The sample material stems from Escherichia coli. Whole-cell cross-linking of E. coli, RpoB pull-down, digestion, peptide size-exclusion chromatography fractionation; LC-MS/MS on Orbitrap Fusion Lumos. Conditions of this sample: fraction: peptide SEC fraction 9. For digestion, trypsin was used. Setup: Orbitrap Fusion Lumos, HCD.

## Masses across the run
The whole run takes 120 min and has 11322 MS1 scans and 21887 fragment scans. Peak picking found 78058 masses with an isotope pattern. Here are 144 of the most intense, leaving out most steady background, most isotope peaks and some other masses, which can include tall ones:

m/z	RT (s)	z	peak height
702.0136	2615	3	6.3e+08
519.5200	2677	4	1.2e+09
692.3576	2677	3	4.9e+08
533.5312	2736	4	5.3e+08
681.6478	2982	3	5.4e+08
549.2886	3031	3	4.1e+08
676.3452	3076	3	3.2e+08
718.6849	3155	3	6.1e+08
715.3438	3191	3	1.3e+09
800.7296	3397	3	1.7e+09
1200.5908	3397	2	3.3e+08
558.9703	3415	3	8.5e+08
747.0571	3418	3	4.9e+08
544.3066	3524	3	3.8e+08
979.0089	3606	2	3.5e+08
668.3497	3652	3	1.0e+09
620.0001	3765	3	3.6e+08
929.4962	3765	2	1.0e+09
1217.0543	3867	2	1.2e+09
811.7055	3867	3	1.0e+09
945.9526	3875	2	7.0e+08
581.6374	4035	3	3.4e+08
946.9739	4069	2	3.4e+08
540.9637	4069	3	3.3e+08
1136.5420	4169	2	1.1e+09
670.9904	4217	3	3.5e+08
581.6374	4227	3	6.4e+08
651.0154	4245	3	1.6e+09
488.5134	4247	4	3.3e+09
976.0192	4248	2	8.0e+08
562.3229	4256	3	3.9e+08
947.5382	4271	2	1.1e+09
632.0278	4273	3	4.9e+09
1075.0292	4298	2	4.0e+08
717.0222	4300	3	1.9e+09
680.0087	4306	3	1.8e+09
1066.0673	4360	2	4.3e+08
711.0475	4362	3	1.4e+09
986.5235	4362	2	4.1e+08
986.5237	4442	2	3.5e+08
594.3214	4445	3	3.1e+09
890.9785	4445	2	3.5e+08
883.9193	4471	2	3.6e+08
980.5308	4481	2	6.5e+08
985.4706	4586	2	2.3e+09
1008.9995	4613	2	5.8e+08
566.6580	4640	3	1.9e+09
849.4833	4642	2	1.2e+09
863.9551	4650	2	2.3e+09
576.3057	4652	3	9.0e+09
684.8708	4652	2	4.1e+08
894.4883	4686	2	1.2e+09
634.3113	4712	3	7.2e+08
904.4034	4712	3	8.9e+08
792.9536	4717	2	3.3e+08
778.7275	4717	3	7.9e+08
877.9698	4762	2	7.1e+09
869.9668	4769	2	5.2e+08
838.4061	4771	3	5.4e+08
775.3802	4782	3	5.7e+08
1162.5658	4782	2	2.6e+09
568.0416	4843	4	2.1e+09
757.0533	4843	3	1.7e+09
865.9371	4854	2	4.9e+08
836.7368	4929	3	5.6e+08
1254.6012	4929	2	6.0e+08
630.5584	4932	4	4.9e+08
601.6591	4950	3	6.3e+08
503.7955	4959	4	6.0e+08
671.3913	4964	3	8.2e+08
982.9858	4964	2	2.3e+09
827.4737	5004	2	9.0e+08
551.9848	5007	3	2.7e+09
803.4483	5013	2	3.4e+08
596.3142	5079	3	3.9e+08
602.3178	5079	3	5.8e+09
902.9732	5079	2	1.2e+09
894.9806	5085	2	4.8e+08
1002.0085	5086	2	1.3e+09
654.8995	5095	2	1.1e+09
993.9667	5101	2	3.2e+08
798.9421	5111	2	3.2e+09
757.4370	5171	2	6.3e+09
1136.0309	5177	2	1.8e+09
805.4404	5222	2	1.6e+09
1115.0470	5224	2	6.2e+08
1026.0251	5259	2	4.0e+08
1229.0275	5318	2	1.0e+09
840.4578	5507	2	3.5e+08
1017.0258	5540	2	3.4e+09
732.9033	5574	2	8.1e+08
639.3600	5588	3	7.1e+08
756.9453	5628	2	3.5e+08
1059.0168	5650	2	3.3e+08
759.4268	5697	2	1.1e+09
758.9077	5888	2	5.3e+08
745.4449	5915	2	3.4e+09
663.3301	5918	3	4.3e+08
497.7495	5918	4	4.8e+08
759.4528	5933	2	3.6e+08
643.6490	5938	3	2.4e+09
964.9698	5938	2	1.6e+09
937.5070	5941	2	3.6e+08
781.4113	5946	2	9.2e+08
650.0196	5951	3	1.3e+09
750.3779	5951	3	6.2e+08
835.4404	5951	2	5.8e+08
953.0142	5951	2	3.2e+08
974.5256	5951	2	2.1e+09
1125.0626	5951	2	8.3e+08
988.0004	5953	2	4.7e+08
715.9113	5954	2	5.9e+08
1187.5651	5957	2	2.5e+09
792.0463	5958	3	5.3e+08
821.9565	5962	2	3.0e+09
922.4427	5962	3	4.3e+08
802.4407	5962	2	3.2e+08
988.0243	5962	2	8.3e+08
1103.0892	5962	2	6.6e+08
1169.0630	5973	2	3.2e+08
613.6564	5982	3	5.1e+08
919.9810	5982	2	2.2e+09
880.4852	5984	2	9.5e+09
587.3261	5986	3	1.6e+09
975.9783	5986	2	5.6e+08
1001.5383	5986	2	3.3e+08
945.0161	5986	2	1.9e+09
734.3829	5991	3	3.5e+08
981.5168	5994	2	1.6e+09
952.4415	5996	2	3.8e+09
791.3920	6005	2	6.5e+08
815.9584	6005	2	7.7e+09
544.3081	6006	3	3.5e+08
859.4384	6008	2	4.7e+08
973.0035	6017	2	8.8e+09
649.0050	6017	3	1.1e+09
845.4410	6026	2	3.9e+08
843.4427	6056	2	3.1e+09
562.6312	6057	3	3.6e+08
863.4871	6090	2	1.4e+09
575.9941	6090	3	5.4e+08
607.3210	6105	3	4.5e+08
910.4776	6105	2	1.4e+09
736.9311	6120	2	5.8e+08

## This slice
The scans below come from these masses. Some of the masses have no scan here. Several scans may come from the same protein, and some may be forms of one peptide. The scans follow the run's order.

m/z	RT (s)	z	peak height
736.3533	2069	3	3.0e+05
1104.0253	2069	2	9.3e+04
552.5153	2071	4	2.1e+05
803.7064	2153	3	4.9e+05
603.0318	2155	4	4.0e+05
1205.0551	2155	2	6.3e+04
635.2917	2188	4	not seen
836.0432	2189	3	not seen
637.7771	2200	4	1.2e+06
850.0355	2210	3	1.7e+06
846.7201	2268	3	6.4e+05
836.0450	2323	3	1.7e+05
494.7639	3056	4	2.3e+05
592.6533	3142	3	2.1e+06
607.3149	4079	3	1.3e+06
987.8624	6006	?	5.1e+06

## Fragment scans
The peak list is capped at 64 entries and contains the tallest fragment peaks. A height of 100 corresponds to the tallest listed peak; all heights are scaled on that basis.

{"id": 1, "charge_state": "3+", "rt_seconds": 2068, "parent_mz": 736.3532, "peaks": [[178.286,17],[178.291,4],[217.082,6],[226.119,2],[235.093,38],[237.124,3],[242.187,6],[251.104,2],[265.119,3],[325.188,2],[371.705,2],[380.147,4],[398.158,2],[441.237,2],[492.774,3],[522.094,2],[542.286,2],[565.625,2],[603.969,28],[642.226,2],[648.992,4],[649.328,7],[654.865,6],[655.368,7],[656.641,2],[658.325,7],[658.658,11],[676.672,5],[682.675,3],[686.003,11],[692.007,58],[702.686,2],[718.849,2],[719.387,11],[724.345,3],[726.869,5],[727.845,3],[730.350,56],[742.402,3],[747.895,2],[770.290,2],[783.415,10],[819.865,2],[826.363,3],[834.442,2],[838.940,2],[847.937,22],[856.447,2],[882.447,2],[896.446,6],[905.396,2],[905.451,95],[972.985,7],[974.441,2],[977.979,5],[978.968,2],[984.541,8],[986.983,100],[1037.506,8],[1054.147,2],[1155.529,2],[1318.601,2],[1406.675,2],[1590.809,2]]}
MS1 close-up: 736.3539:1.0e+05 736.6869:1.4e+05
Annotation: 217.08 (y2-H2O); 226.12 (PQ internal); 235.09 (y2); 237.12 (YT-CO internal); 265.12 (YT internal); 325.19 (PQV internal); 371.71 (b6(2+)); 380.15 (y3-H2O); 398.16 (y3); 441.24 (b3); 492.77 (b9(2+)); 542.29 (b4); 642.23 (y5); 654.87 (b12(2+)); 655.37 (b5); 719.39 (b13(2+)); 730.35 (parent-H2O(3+)); 742.40 (b6); 747.90 (b14(2+)); 770.29 (y7); 783.42 (b15(2+)); 838.94 (b16-H2O(2+)); 847.94 (b16(2+)); 856.45 (b8); 896.45 (b17-H2O(2+)); 905.45 (b17(2+)); 977.98 (b18-H2O(2+)); 984.54 (b9); 986.98 (b18(2+)); 1037.51 (b19(2+))
Best hit: RFHTLSGGKPQVEGAEDYTD, probability 0.99
From: Macrodomain Ori protein (maoP, P0ADN4)

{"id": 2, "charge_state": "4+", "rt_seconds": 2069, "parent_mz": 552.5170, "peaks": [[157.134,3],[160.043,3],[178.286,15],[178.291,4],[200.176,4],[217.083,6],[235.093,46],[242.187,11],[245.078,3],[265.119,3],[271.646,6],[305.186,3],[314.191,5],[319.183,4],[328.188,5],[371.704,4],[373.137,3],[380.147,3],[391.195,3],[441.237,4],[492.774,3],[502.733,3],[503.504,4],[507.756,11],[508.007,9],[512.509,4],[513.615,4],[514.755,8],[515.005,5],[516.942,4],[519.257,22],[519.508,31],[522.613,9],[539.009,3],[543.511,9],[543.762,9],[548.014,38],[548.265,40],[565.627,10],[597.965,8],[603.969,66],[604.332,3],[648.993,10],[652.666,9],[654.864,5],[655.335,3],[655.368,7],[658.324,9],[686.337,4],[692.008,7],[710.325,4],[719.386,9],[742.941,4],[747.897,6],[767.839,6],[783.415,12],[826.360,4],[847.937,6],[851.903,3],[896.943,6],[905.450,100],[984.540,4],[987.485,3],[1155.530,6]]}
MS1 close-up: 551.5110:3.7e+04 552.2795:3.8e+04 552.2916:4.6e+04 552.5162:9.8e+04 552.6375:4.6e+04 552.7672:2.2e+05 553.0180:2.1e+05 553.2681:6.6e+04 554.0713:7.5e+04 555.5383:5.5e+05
The same neutral mass as scan 1, at another charge and at about the same time. The peaks in common include that scan's b9(2+), b12(2+), b13(2+), b14(2+), b15(2+), b16(2+), b17(2+) and y2.
Annotation: 217.08 (y2-H2O); 235.09 (y2); 245.08 (ED internal); 265.12 (YT internal); 271.65 (b4(2+)); 319.18 (b5-H2O(2+)); 328.19 (b5(2+)); 371.70 (b6(2+)); 373.14 (GAED internal); 380.15 (y3-H2O); 441.24 (b3); 492.77 (b9(2+)); 522.61 (b15(3+)); 548.01 (parent-H2O(4+)); 548.27 (parent-NH3(4+)); 565.63 (b16(3+)); 603.97 (b17(3+)); 654.86 (b12(2+)); 655.37 (b5); 658.32 (b18(3+)); 692.01 (b19(3+)); 719.39 (b13(2+)); 747.90 (b14(2+)); 767.84 (y15-H2O(2+)); 783.42 (b15(2+)); 847.94 (b16(2+)); 896.94 (b17-NH3(2+)); 905.45 (b17(2+)); 984.54 (b9)
Best hit: RFHTLSGGKPQVEGAEDYTD, probability 0.99
From: Macrodomain Ori protein (maoP, P0ADN4)

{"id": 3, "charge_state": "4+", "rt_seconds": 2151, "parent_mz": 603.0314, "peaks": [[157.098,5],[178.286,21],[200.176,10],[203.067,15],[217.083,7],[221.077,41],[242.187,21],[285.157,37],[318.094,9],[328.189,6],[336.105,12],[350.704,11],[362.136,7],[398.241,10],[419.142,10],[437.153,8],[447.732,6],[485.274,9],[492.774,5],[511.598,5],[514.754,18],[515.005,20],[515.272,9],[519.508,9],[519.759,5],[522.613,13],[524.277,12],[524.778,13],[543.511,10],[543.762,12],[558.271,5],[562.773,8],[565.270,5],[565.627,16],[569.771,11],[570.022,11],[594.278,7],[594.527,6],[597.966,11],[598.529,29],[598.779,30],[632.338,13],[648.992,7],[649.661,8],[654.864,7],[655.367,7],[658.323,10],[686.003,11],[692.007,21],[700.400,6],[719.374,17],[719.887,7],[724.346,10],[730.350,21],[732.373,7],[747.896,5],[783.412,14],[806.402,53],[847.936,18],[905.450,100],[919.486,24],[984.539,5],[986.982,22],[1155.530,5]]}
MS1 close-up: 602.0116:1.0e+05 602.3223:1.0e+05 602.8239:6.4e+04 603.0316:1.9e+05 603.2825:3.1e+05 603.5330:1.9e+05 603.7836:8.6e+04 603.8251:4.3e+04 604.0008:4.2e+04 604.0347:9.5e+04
Against scan 2, this peptide measures about 202.06 Da heavier. Recurring here: that scan's b14(2+), b15(2+), b15(3+), b16(2+), b16(3+), b17(2+), b18(3+) and b19(3+). Shifted by that mass: that scan's y2 to 437.15 (y4 here).
Annotation: 203.07 (y2-H2O); 217.08 (TD internal); 221.08 (y2); 318.09 (y3-H2O); 328.19 (b5(2+)); 336.11 (y3); 419.14 (y4-H2O); 437.15 (y4); 492.77 (b9(2+)); 522.61 (b15(3+)); 524.28 (b4-H2O); 565.63 (b16(3+)); 598.53 (parent-H2O(4+)); 598.78 (parent-NH3(4+)); 654.86 (b12(2+)); 655.37 (b5); 658.32 (b18(3+)); 692.01 (b19(3+)); 730.35 (b20(3+)); 747.90 (b14(2+)); 783.41 (b15(2+)); 847.94 (b16(2+)); 905.45 (b17(2+)); 984.54 (b9); 986.98 (b18(2+))
Best hit: RFHTLSGGKPQVEGAEDYTDSD, probability 0.99
From: Macrodomain Ori protein (maoP, P0ADN4)

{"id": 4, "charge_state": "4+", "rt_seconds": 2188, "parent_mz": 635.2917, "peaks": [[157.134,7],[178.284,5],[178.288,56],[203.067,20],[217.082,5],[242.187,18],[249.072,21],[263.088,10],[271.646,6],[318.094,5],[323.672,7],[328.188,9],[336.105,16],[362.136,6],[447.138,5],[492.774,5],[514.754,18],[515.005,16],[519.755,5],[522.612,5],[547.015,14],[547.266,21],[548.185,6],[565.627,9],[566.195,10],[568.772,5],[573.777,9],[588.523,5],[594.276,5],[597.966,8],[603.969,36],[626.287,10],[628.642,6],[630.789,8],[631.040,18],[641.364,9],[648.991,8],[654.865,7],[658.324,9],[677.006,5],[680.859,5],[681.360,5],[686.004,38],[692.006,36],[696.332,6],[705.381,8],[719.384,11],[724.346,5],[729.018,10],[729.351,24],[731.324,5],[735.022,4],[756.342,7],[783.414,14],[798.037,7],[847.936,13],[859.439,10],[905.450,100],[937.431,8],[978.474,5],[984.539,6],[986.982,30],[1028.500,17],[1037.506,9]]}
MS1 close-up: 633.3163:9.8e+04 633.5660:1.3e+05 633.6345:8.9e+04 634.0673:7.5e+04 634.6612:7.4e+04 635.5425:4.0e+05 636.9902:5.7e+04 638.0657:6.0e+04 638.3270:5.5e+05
Annotation: none
Best hit: no peptide assigned

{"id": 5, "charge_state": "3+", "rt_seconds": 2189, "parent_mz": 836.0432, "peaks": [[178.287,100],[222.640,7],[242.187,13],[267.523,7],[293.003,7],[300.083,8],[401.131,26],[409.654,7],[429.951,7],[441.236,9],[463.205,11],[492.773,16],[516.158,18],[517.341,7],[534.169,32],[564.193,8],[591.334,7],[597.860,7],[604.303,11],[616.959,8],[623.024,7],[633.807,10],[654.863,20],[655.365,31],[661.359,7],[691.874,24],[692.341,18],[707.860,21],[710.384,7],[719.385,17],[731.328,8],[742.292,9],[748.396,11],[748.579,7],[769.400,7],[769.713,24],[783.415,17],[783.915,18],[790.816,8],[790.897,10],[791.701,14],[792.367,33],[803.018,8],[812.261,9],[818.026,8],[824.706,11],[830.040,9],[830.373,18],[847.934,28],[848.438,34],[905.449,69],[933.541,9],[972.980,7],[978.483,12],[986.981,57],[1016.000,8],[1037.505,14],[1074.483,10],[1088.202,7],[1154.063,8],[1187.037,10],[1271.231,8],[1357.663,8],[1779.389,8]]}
Annotation: 300.08 (y3-H2O); 401.13 (TDSD[-18.0106] internal); 441.24 (b3); 492.77 (b9(2+)); 516.16 (y5-H2O); 534.17 (y5); 654.86 (b12(2+)); 655.37 (b5); 710.38 (b13-H2O(2+)); 719.39 (b13(2+)); 783.42 (b15(2+)); 783.92 (b15(2+) iso1); 812.26 (y7); 830.04 (parent-H2O(3+)); 830.37 (parent-NH3(3+)); 847.93 (b16(2+)); 848.44 (b16(2+) iso1); 905.45 (b17(2+)); 986.98 (b18(2+)); 1037.51 (b19(2+)); 1187.04 (b22(2+))
Best hit: RFHTLSGGKPQVEGAEDYTDSD[-18.0106]D, probability 0.40; RFHTLSGGKPQVEGAEDYTDS[-18.0106]DD, probability 0.30; RFHTLSGGKPQVEGAEDYTDSDD[-18.0106], probability 0.10; RFHTLSGGKPQVEGAEDYTD[-18.0106]SDD, probability 0.10
Same sequence; the site is what is uncertain.
From: Macrodomain Ori protein (maoP, P0ADN4)

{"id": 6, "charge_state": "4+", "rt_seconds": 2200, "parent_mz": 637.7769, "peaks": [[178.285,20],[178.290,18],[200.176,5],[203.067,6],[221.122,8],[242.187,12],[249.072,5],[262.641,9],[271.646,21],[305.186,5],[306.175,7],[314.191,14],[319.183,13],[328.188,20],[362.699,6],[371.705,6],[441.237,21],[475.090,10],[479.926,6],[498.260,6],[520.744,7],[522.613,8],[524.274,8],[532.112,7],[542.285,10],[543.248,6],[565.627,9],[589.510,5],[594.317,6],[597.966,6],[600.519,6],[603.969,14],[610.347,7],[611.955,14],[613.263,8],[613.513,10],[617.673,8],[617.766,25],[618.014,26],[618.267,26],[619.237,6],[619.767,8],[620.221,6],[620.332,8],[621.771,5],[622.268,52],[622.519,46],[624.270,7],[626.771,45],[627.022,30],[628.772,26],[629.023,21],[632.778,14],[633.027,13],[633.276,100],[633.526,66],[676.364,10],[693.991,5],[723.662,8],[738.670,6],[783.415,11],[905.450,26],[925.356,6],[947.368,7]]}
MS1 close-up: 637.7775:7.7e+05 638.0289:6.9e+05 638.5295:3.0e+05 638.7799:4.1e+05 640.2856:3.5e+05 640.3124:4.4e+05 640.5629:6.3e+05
Annotation: 221.12 (b3(2+)); 249.07 (y2); 262.64 (b4-H2O(2+)); 271.65 (b4(2+)); 319.18 (b5-H2O(2+)); 328.19 (b5(2+)); 362.70 (b6-H2O(2+)); 371.71 (b6(2+)); 441.24 (b3); 475.09 (y4); 479.93 (b13(3+)); 522.61 (b15(3+)); 524.27 (b4-H2O); 542.29 (b4); 565.63 (b16(3+)); 603.97 (b17(3+)); 633.28 (parent-H2O(4+)); 633.53 (parent-NH3(4+)); 783.42 (b15(2+)); 905.45 (b17(2+)); 947.37 (y18(2+))
Best hit: RFHTLSGGKPQVEGAEDYTDSDD with an aluminium ion in place of three protons (+23.958 Da) (unlocalised), probability 0.40
From: Macrodomain Ori protein (maoP, P0ADN4), if the peptide is right

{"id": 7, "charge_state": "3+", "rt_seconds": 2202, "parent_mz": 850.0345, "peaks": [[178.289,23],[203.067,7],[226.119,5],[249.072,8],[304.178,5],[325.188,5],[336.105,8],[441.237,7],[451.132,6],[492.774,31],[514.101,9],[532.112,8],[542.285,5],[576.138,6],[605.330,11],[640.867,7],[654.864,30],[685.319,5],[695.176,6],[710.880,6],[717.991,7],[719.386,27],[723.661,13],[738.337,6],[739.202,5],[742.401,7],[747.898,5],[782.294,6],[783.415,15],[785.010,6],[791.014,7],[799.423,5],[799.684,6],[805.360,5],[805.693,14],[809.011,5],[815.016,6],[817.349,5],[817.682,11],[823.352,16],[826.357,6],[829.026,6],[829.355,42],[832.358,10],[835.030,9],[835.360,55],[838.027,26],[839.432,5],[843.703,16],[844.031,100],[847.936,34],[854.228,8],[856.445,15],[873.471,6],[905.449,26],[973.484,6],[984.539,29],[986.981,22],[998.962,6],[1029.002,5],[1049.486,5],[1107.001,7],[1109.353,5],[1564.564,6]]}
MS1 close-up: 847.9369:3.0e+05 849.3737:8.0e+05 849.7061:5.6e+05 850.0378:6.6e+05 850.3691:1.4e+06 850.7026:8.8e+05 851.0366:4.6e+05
Annotation: none
Best hit: unknown

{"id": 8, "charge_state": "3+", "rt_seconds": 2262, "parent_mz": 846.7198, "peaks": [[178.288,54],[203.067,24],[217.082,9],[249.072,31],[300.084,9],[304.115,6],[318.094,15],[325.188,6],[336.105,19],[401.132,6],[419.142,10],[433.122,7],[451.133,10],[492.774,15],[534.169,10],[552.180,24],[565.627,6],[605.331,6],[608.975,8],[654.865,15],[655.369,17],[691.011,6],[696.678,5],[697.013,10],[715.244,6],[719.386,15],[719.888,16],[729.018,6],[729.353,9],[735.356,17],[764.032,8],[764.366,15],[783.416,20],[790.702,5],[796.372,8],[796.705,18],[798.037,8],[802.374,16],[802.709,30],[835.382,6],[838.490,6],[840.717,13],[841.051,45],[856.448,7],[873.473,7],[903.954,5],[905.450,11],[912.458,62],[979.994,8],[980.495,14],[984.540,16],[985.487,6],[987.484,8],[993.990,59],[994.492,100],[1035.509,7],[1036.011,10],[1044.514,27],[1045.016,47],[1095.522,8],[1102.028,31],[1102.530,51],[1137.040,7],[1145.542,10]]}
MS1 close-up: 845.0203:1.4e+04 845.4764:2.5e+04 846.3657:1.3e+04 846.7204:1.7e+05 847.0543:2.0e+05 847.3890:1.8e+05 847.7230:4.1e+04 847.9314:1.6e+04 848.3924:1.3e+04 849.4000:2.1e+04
Annotation: none
Best hit: none found

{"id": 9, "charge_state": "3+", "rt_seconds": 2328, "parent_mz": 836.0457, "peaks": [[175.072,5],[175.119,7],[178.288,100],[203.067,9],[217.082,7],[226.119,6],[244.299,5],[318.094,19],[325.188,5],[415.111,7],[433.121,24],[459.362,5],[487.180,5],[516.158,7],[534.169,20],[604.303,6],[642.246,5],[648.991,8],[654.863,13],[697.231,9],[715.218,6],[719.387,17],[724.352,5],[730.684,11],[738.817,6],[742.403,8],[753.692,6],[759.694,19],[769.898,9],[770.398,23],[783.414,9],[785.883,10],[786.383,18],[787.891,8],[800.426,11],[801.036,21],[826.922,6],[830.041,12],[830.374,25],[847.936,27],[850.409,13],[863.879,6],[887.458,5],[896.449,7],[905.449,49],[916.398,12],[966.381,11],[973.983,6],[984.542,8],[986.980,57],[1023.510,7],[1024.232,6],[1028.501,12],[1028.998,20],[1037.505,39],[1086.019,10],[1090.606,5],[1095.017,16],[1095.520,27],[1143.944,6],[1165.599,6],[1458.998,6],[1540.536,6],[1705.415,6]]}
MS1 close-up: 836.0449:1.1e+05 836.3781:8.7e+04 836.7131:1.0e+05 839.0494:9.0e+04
Annotation: 175.07 (DS-CO internal); 203.07 (DS internal); 217.08 (TD internal); 226.12 (PQ internal); 318.09 (y3); 325.19 (PQV internal); 415.11 (y4-H2O); 433.12 (y4); 516.16 (y5-H2O); 534.17 (y5); 654.86 (b12(2+)); 697.23 (y6); 719.39 (b13(2+)); 742.40 (b6); 783.41 (b15(2+)); 830.04 (parent-H2O(3+)); 830.37 (parent-NH3(3+)); 847.94 (b16(2+)); 896.45 (b17-H2O(2+)); 905.45 (b17(2+)); 984.54 (b9); 986.98 (b18(2+)); 1028.50 (b19-H2O(2+)); 1029.00 (b19-NH3(2+)); 1037.51 (b19(2+)); 1086.02 (b20-H2O(2+)); 1095.02 (b20(2+)); 1095.52 (b20(2+) iso1)
Best hit: RFHTLSGGKPQVEGAEDYTDSD[-18.0106]D, probability 0.15; RFHTLSGGKPQVEGAEDYTDSDD[-18.0106], probability 0.15; RFHTLSGGKPQVEGAEDYTDS[-18.0106]DD, probability 0.10
Same sequence; the site is what is uncertain.
From: Macrodomain Ori protein (maoP, P0ADN4), if the peptide is right

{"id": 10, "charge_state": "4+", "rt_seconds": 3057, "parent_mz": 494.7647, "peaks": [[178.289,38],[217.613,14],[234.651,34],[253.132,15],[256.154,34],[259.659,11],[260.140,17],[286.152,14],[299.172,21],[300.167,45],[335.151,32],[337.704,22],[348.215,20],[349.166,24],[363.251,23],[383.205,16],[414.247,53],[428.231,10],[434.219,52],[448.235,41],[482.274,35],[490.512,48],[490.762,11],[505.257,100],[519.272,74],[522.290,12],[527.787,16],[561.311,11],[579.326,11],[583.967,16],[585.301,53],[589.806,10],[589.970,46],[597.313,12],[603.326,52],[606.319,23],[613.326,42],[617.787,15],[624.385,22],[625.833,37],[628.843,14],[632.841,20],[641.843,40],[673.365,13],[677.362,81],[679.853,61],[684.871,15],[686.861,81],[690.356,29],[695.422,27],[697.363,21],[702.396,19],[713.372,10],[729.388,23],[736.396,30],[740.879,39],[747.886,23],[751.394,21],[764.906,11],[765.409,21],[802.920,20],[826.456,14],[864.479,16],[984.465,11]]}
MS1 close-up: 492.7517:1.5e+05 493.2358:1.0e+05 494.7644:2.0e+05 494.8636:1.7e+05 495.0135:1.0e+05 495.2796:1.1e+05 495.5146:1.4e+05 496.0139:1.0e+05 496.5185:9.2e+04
Annotation: 260.14 (y4(2+)); 286.15 (b2); 349.17 (y2); 383.21 (b3); 448.24 (y3); 482.27 (b4); 490.51 (parent-NH3(4+)); 490.76 (parent-NH3(4+) iso1); 519.27 (y4); 597.31 (b10-H2O(2+)); 606.32 (b10(2+)); 632.84 (y10(2+)); 679.85 (b11(2+)); 697.36 (y11(2+)); 729.39 (b12(2+)); 747.89 (y12(2+)); 764.91 (b13(2+)); 765.41 (y6)
Best hit: REPVTEEEKLFVAVC[+71.0371]R, probability 0.75
From: Macrodomain Ori protein (maoP, P0ADN4), if the peptide is right

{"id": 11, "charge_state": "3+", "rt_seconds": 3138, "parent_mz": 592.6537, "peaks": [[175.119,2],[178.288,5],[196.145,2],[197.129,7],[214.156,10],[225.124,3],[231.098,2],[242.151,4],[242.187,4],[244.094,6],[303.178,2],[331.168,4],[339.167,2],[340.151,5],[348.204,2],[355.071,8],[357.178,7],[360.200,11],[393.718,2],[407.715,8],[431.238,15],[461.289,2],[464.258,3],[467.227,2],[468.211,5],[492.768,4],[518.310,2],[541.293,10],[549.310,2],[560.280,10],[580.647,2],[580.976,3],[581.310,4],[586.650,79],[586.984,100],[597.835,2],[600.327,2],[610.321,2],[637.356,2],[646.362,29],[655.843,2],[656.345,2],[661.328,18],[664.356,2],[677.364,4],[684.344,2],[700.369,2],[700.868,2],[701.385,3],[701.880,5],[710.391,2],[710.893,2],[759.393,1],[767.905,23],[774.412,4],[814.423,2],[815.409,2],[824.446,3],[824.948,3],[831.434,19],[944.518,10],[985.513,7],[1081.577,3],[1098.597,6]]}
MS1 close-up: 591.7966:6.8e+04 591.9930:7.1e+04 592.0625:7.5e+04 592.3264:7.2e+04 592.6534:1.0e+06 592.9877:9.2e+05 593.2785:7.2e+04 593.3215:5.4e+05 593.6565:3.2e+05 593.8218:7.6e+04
Annotation: 175.12 (y1); 214.16 (a2); 225.12 (b2-NH3); 231.10 (TE internal); 242.15 (b2); 244.09 (DQ internal); 303.18 (y3); 331.17 (y7(2+)); 339.17 (b3-H2O); 340.15 (b3-NH3); 348.20 (PLH internal); 357.18 (b3); 360.20 (y4); 407.72 (b7-H2O(2+)); 431.24 (y5); 461.29 (PLHL internal); 464.26 (b8-H2O(2+)); 467.23 (b4-H2O); 468.21 (b4-NH3); 492.77 (b9-H2O(2+)); 518.31 (PLHLG internal); 541.29 (y11(2+)); 549.31 (b10-H2O(2+)); 560.28 (y6); 586.65 (parent-H2O(3+)); 586.98 (parent-NH3(3+)); 597.84 (y12(2+)); 600.33 (b11-NH3(2+)); 637.36 (y13-H2O(2+)); 646.36 (y13(2+)); 661.33 (y7); 664.36 (b12-H2O(2+)); 677.36 (b6-H2O); 700.37 (b13-NH3(2+)); 700.87 (b13-NH3(2+) iso1); 701.39 (y14-H2O(2+)); 701.88 (y14-NH3(2+)); 710.39 (y14(2+)); 710.89 (y14(2+) iso1); 759.39 (y15-NH3(2+)); 767.91 (y15(2+)); 774.41 (y8); 814.42 (b7-H2O); 815.41 (b7-NH3); 824.45 (y16(2+)); 824.95 (y16(2+) iso1); 831.43 (y9); 944.52 (y10); 985.51 (b9-NH3); 1081.58 (y11); 1098.60 (b10-NH3)
Best hit: QIDQPLHLGITEAGGAR, probability 0.99
From: 4-hydroxy-3-methylbut-2-en-1-yl diphosphate synthase (flavodoxin) (ispG, P62622)

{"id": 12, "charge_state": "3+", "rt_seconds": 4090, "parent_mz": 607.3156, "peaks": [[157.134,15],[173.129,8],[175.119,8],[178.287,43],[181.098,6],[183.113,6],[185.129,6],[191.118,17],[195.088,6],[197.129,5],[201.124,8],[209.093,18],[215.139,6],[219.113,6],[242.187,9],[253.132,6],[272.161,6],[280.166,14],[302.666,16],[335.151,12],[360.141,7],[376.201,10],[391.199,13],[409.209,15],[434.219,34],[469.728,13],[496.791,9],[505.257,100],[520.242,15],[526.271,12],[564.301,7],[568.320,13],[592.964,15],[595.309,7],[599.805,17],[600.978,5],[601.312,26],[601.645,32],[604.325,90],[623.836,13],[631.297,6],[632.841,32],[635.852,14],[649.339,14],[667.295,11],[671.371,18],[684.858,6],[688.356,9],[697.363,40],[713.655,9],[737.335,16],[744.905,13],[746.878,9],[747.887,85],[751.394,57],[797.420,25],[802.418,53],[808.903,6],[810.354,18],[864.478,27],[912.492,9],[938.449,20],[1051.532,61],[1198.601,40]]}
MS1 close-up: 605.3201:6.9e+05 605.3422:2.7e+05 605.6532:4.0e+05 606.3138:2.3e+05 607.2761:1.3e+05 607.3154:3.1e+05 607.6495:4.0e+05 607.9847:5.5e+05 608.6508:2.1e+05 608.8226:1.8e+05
Annotation: 173.13 (VT-CO internal); 175.12 (y1); 183.11 (VT-H2O internal); 197.13 (PV internal); 201.12 (VT internal); 209.09 (b2-H2O); 242.19 (KL internal); 253.13 (y4(2+)); 272.16 (E[+14.0157]K internal); 302.67 (y5(2+)); 335.15 (y2); 360.14 (TEE internal); 376.20 (y6(2+)); 409.21 (b4-H2O); 434.22 (y3); 469.73 (b8-H2O(2+)); 496.79 (y8(2+)); 505.26 (y4); 526.27 (b9-H2O(2+)); 564.30 (y14(3+)); 568.32 (y9(2+)); 599.81 (b10-H2O(2+)); 601.31 (parent-H2O(3+)); 601.65 (parent-NH3(3+)); 604.33 (y5); 623.84 (y10-H2O(2+)); 632.84 (y10(2+)); 649.34 (b11-H2O(2+)); 667.30 (b6-H2O); 684.86 (b12-H2O(2+)); 688.36 (y11-H2O(2+)); 697.36 (y11(2+)); 747.89 (y12(2+)); 751.39 (y6); 797.42 (y13(2+)); 810.35 (b7-H2O); 864.48 (y7); 938.45 (b8-H2O); 1051.53 (b9-H2O); 1198.60 (b10-H2O)
Best hit: EPVTEEE[+14.0157]KLFVAVC[+57.0215]R, probability 0.90
From: Macrodomain Ori protein (maoP, P0ADN4)

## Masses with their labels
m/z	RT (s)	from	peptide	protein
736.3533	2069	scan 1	RFHTLSGGKPQVEGAEDYTD	maoP
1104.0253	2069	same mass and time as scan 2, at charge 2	RFHTLSGGKPQVEGAEDYTD	maoP
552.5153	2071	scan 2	RFHTLSGGKPQVEGAEDYTD	maoP
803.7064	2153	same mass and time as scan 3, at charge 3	RFHTLSGGKPQVEGAEDYTDSD	maoP
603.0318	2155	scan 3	RFHTLSGGKPQVEGAEDYTDSD	maoP
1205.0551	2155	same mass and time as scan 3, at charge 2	RFHTLSGGKPQVEGAEDYTDSD	maoP
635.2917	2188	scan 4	unknown	-
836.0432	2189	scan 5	RFHTLSGGKPQVEGAEDYTDSD[-18.0106]D (site uncertain)	maoP
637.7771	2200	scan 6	RFHTLSGGKPQVEGAEDYTDSDD, carrying an aluminium ion in place of three protons (+23.958 Da) at an undetermined site (only a guess)	maoP, if the peptide is right
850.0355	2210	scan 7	unknown	-
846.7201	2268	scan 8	unknown	-
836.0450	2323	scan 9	RFHTLSGGKPQVEGAEDYTDSD[-18.0106]D (only a guess)	maoP, if the peptide is right
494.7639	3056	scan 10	REPVTEEEKLFVAVC[+71.0371]R (uncertain)	maoP, if the peptide is right
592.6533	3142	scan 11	QIDQPLHLGITEAGGAR	ispG
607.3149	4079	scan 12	EPVTEEE[+14.0157]KLFVAVC[+57.0215]R	maoP
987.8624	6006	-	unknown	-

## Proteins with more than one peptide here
- Scans 1, 2, 3, 5 and 12: 4 peptides of Macrodomain Ori protein (maoP, P0ADN4). These scans cover residues 51-65 and 90-112 of its 112 residues. Scans 6, 9 and 10 may belong here too.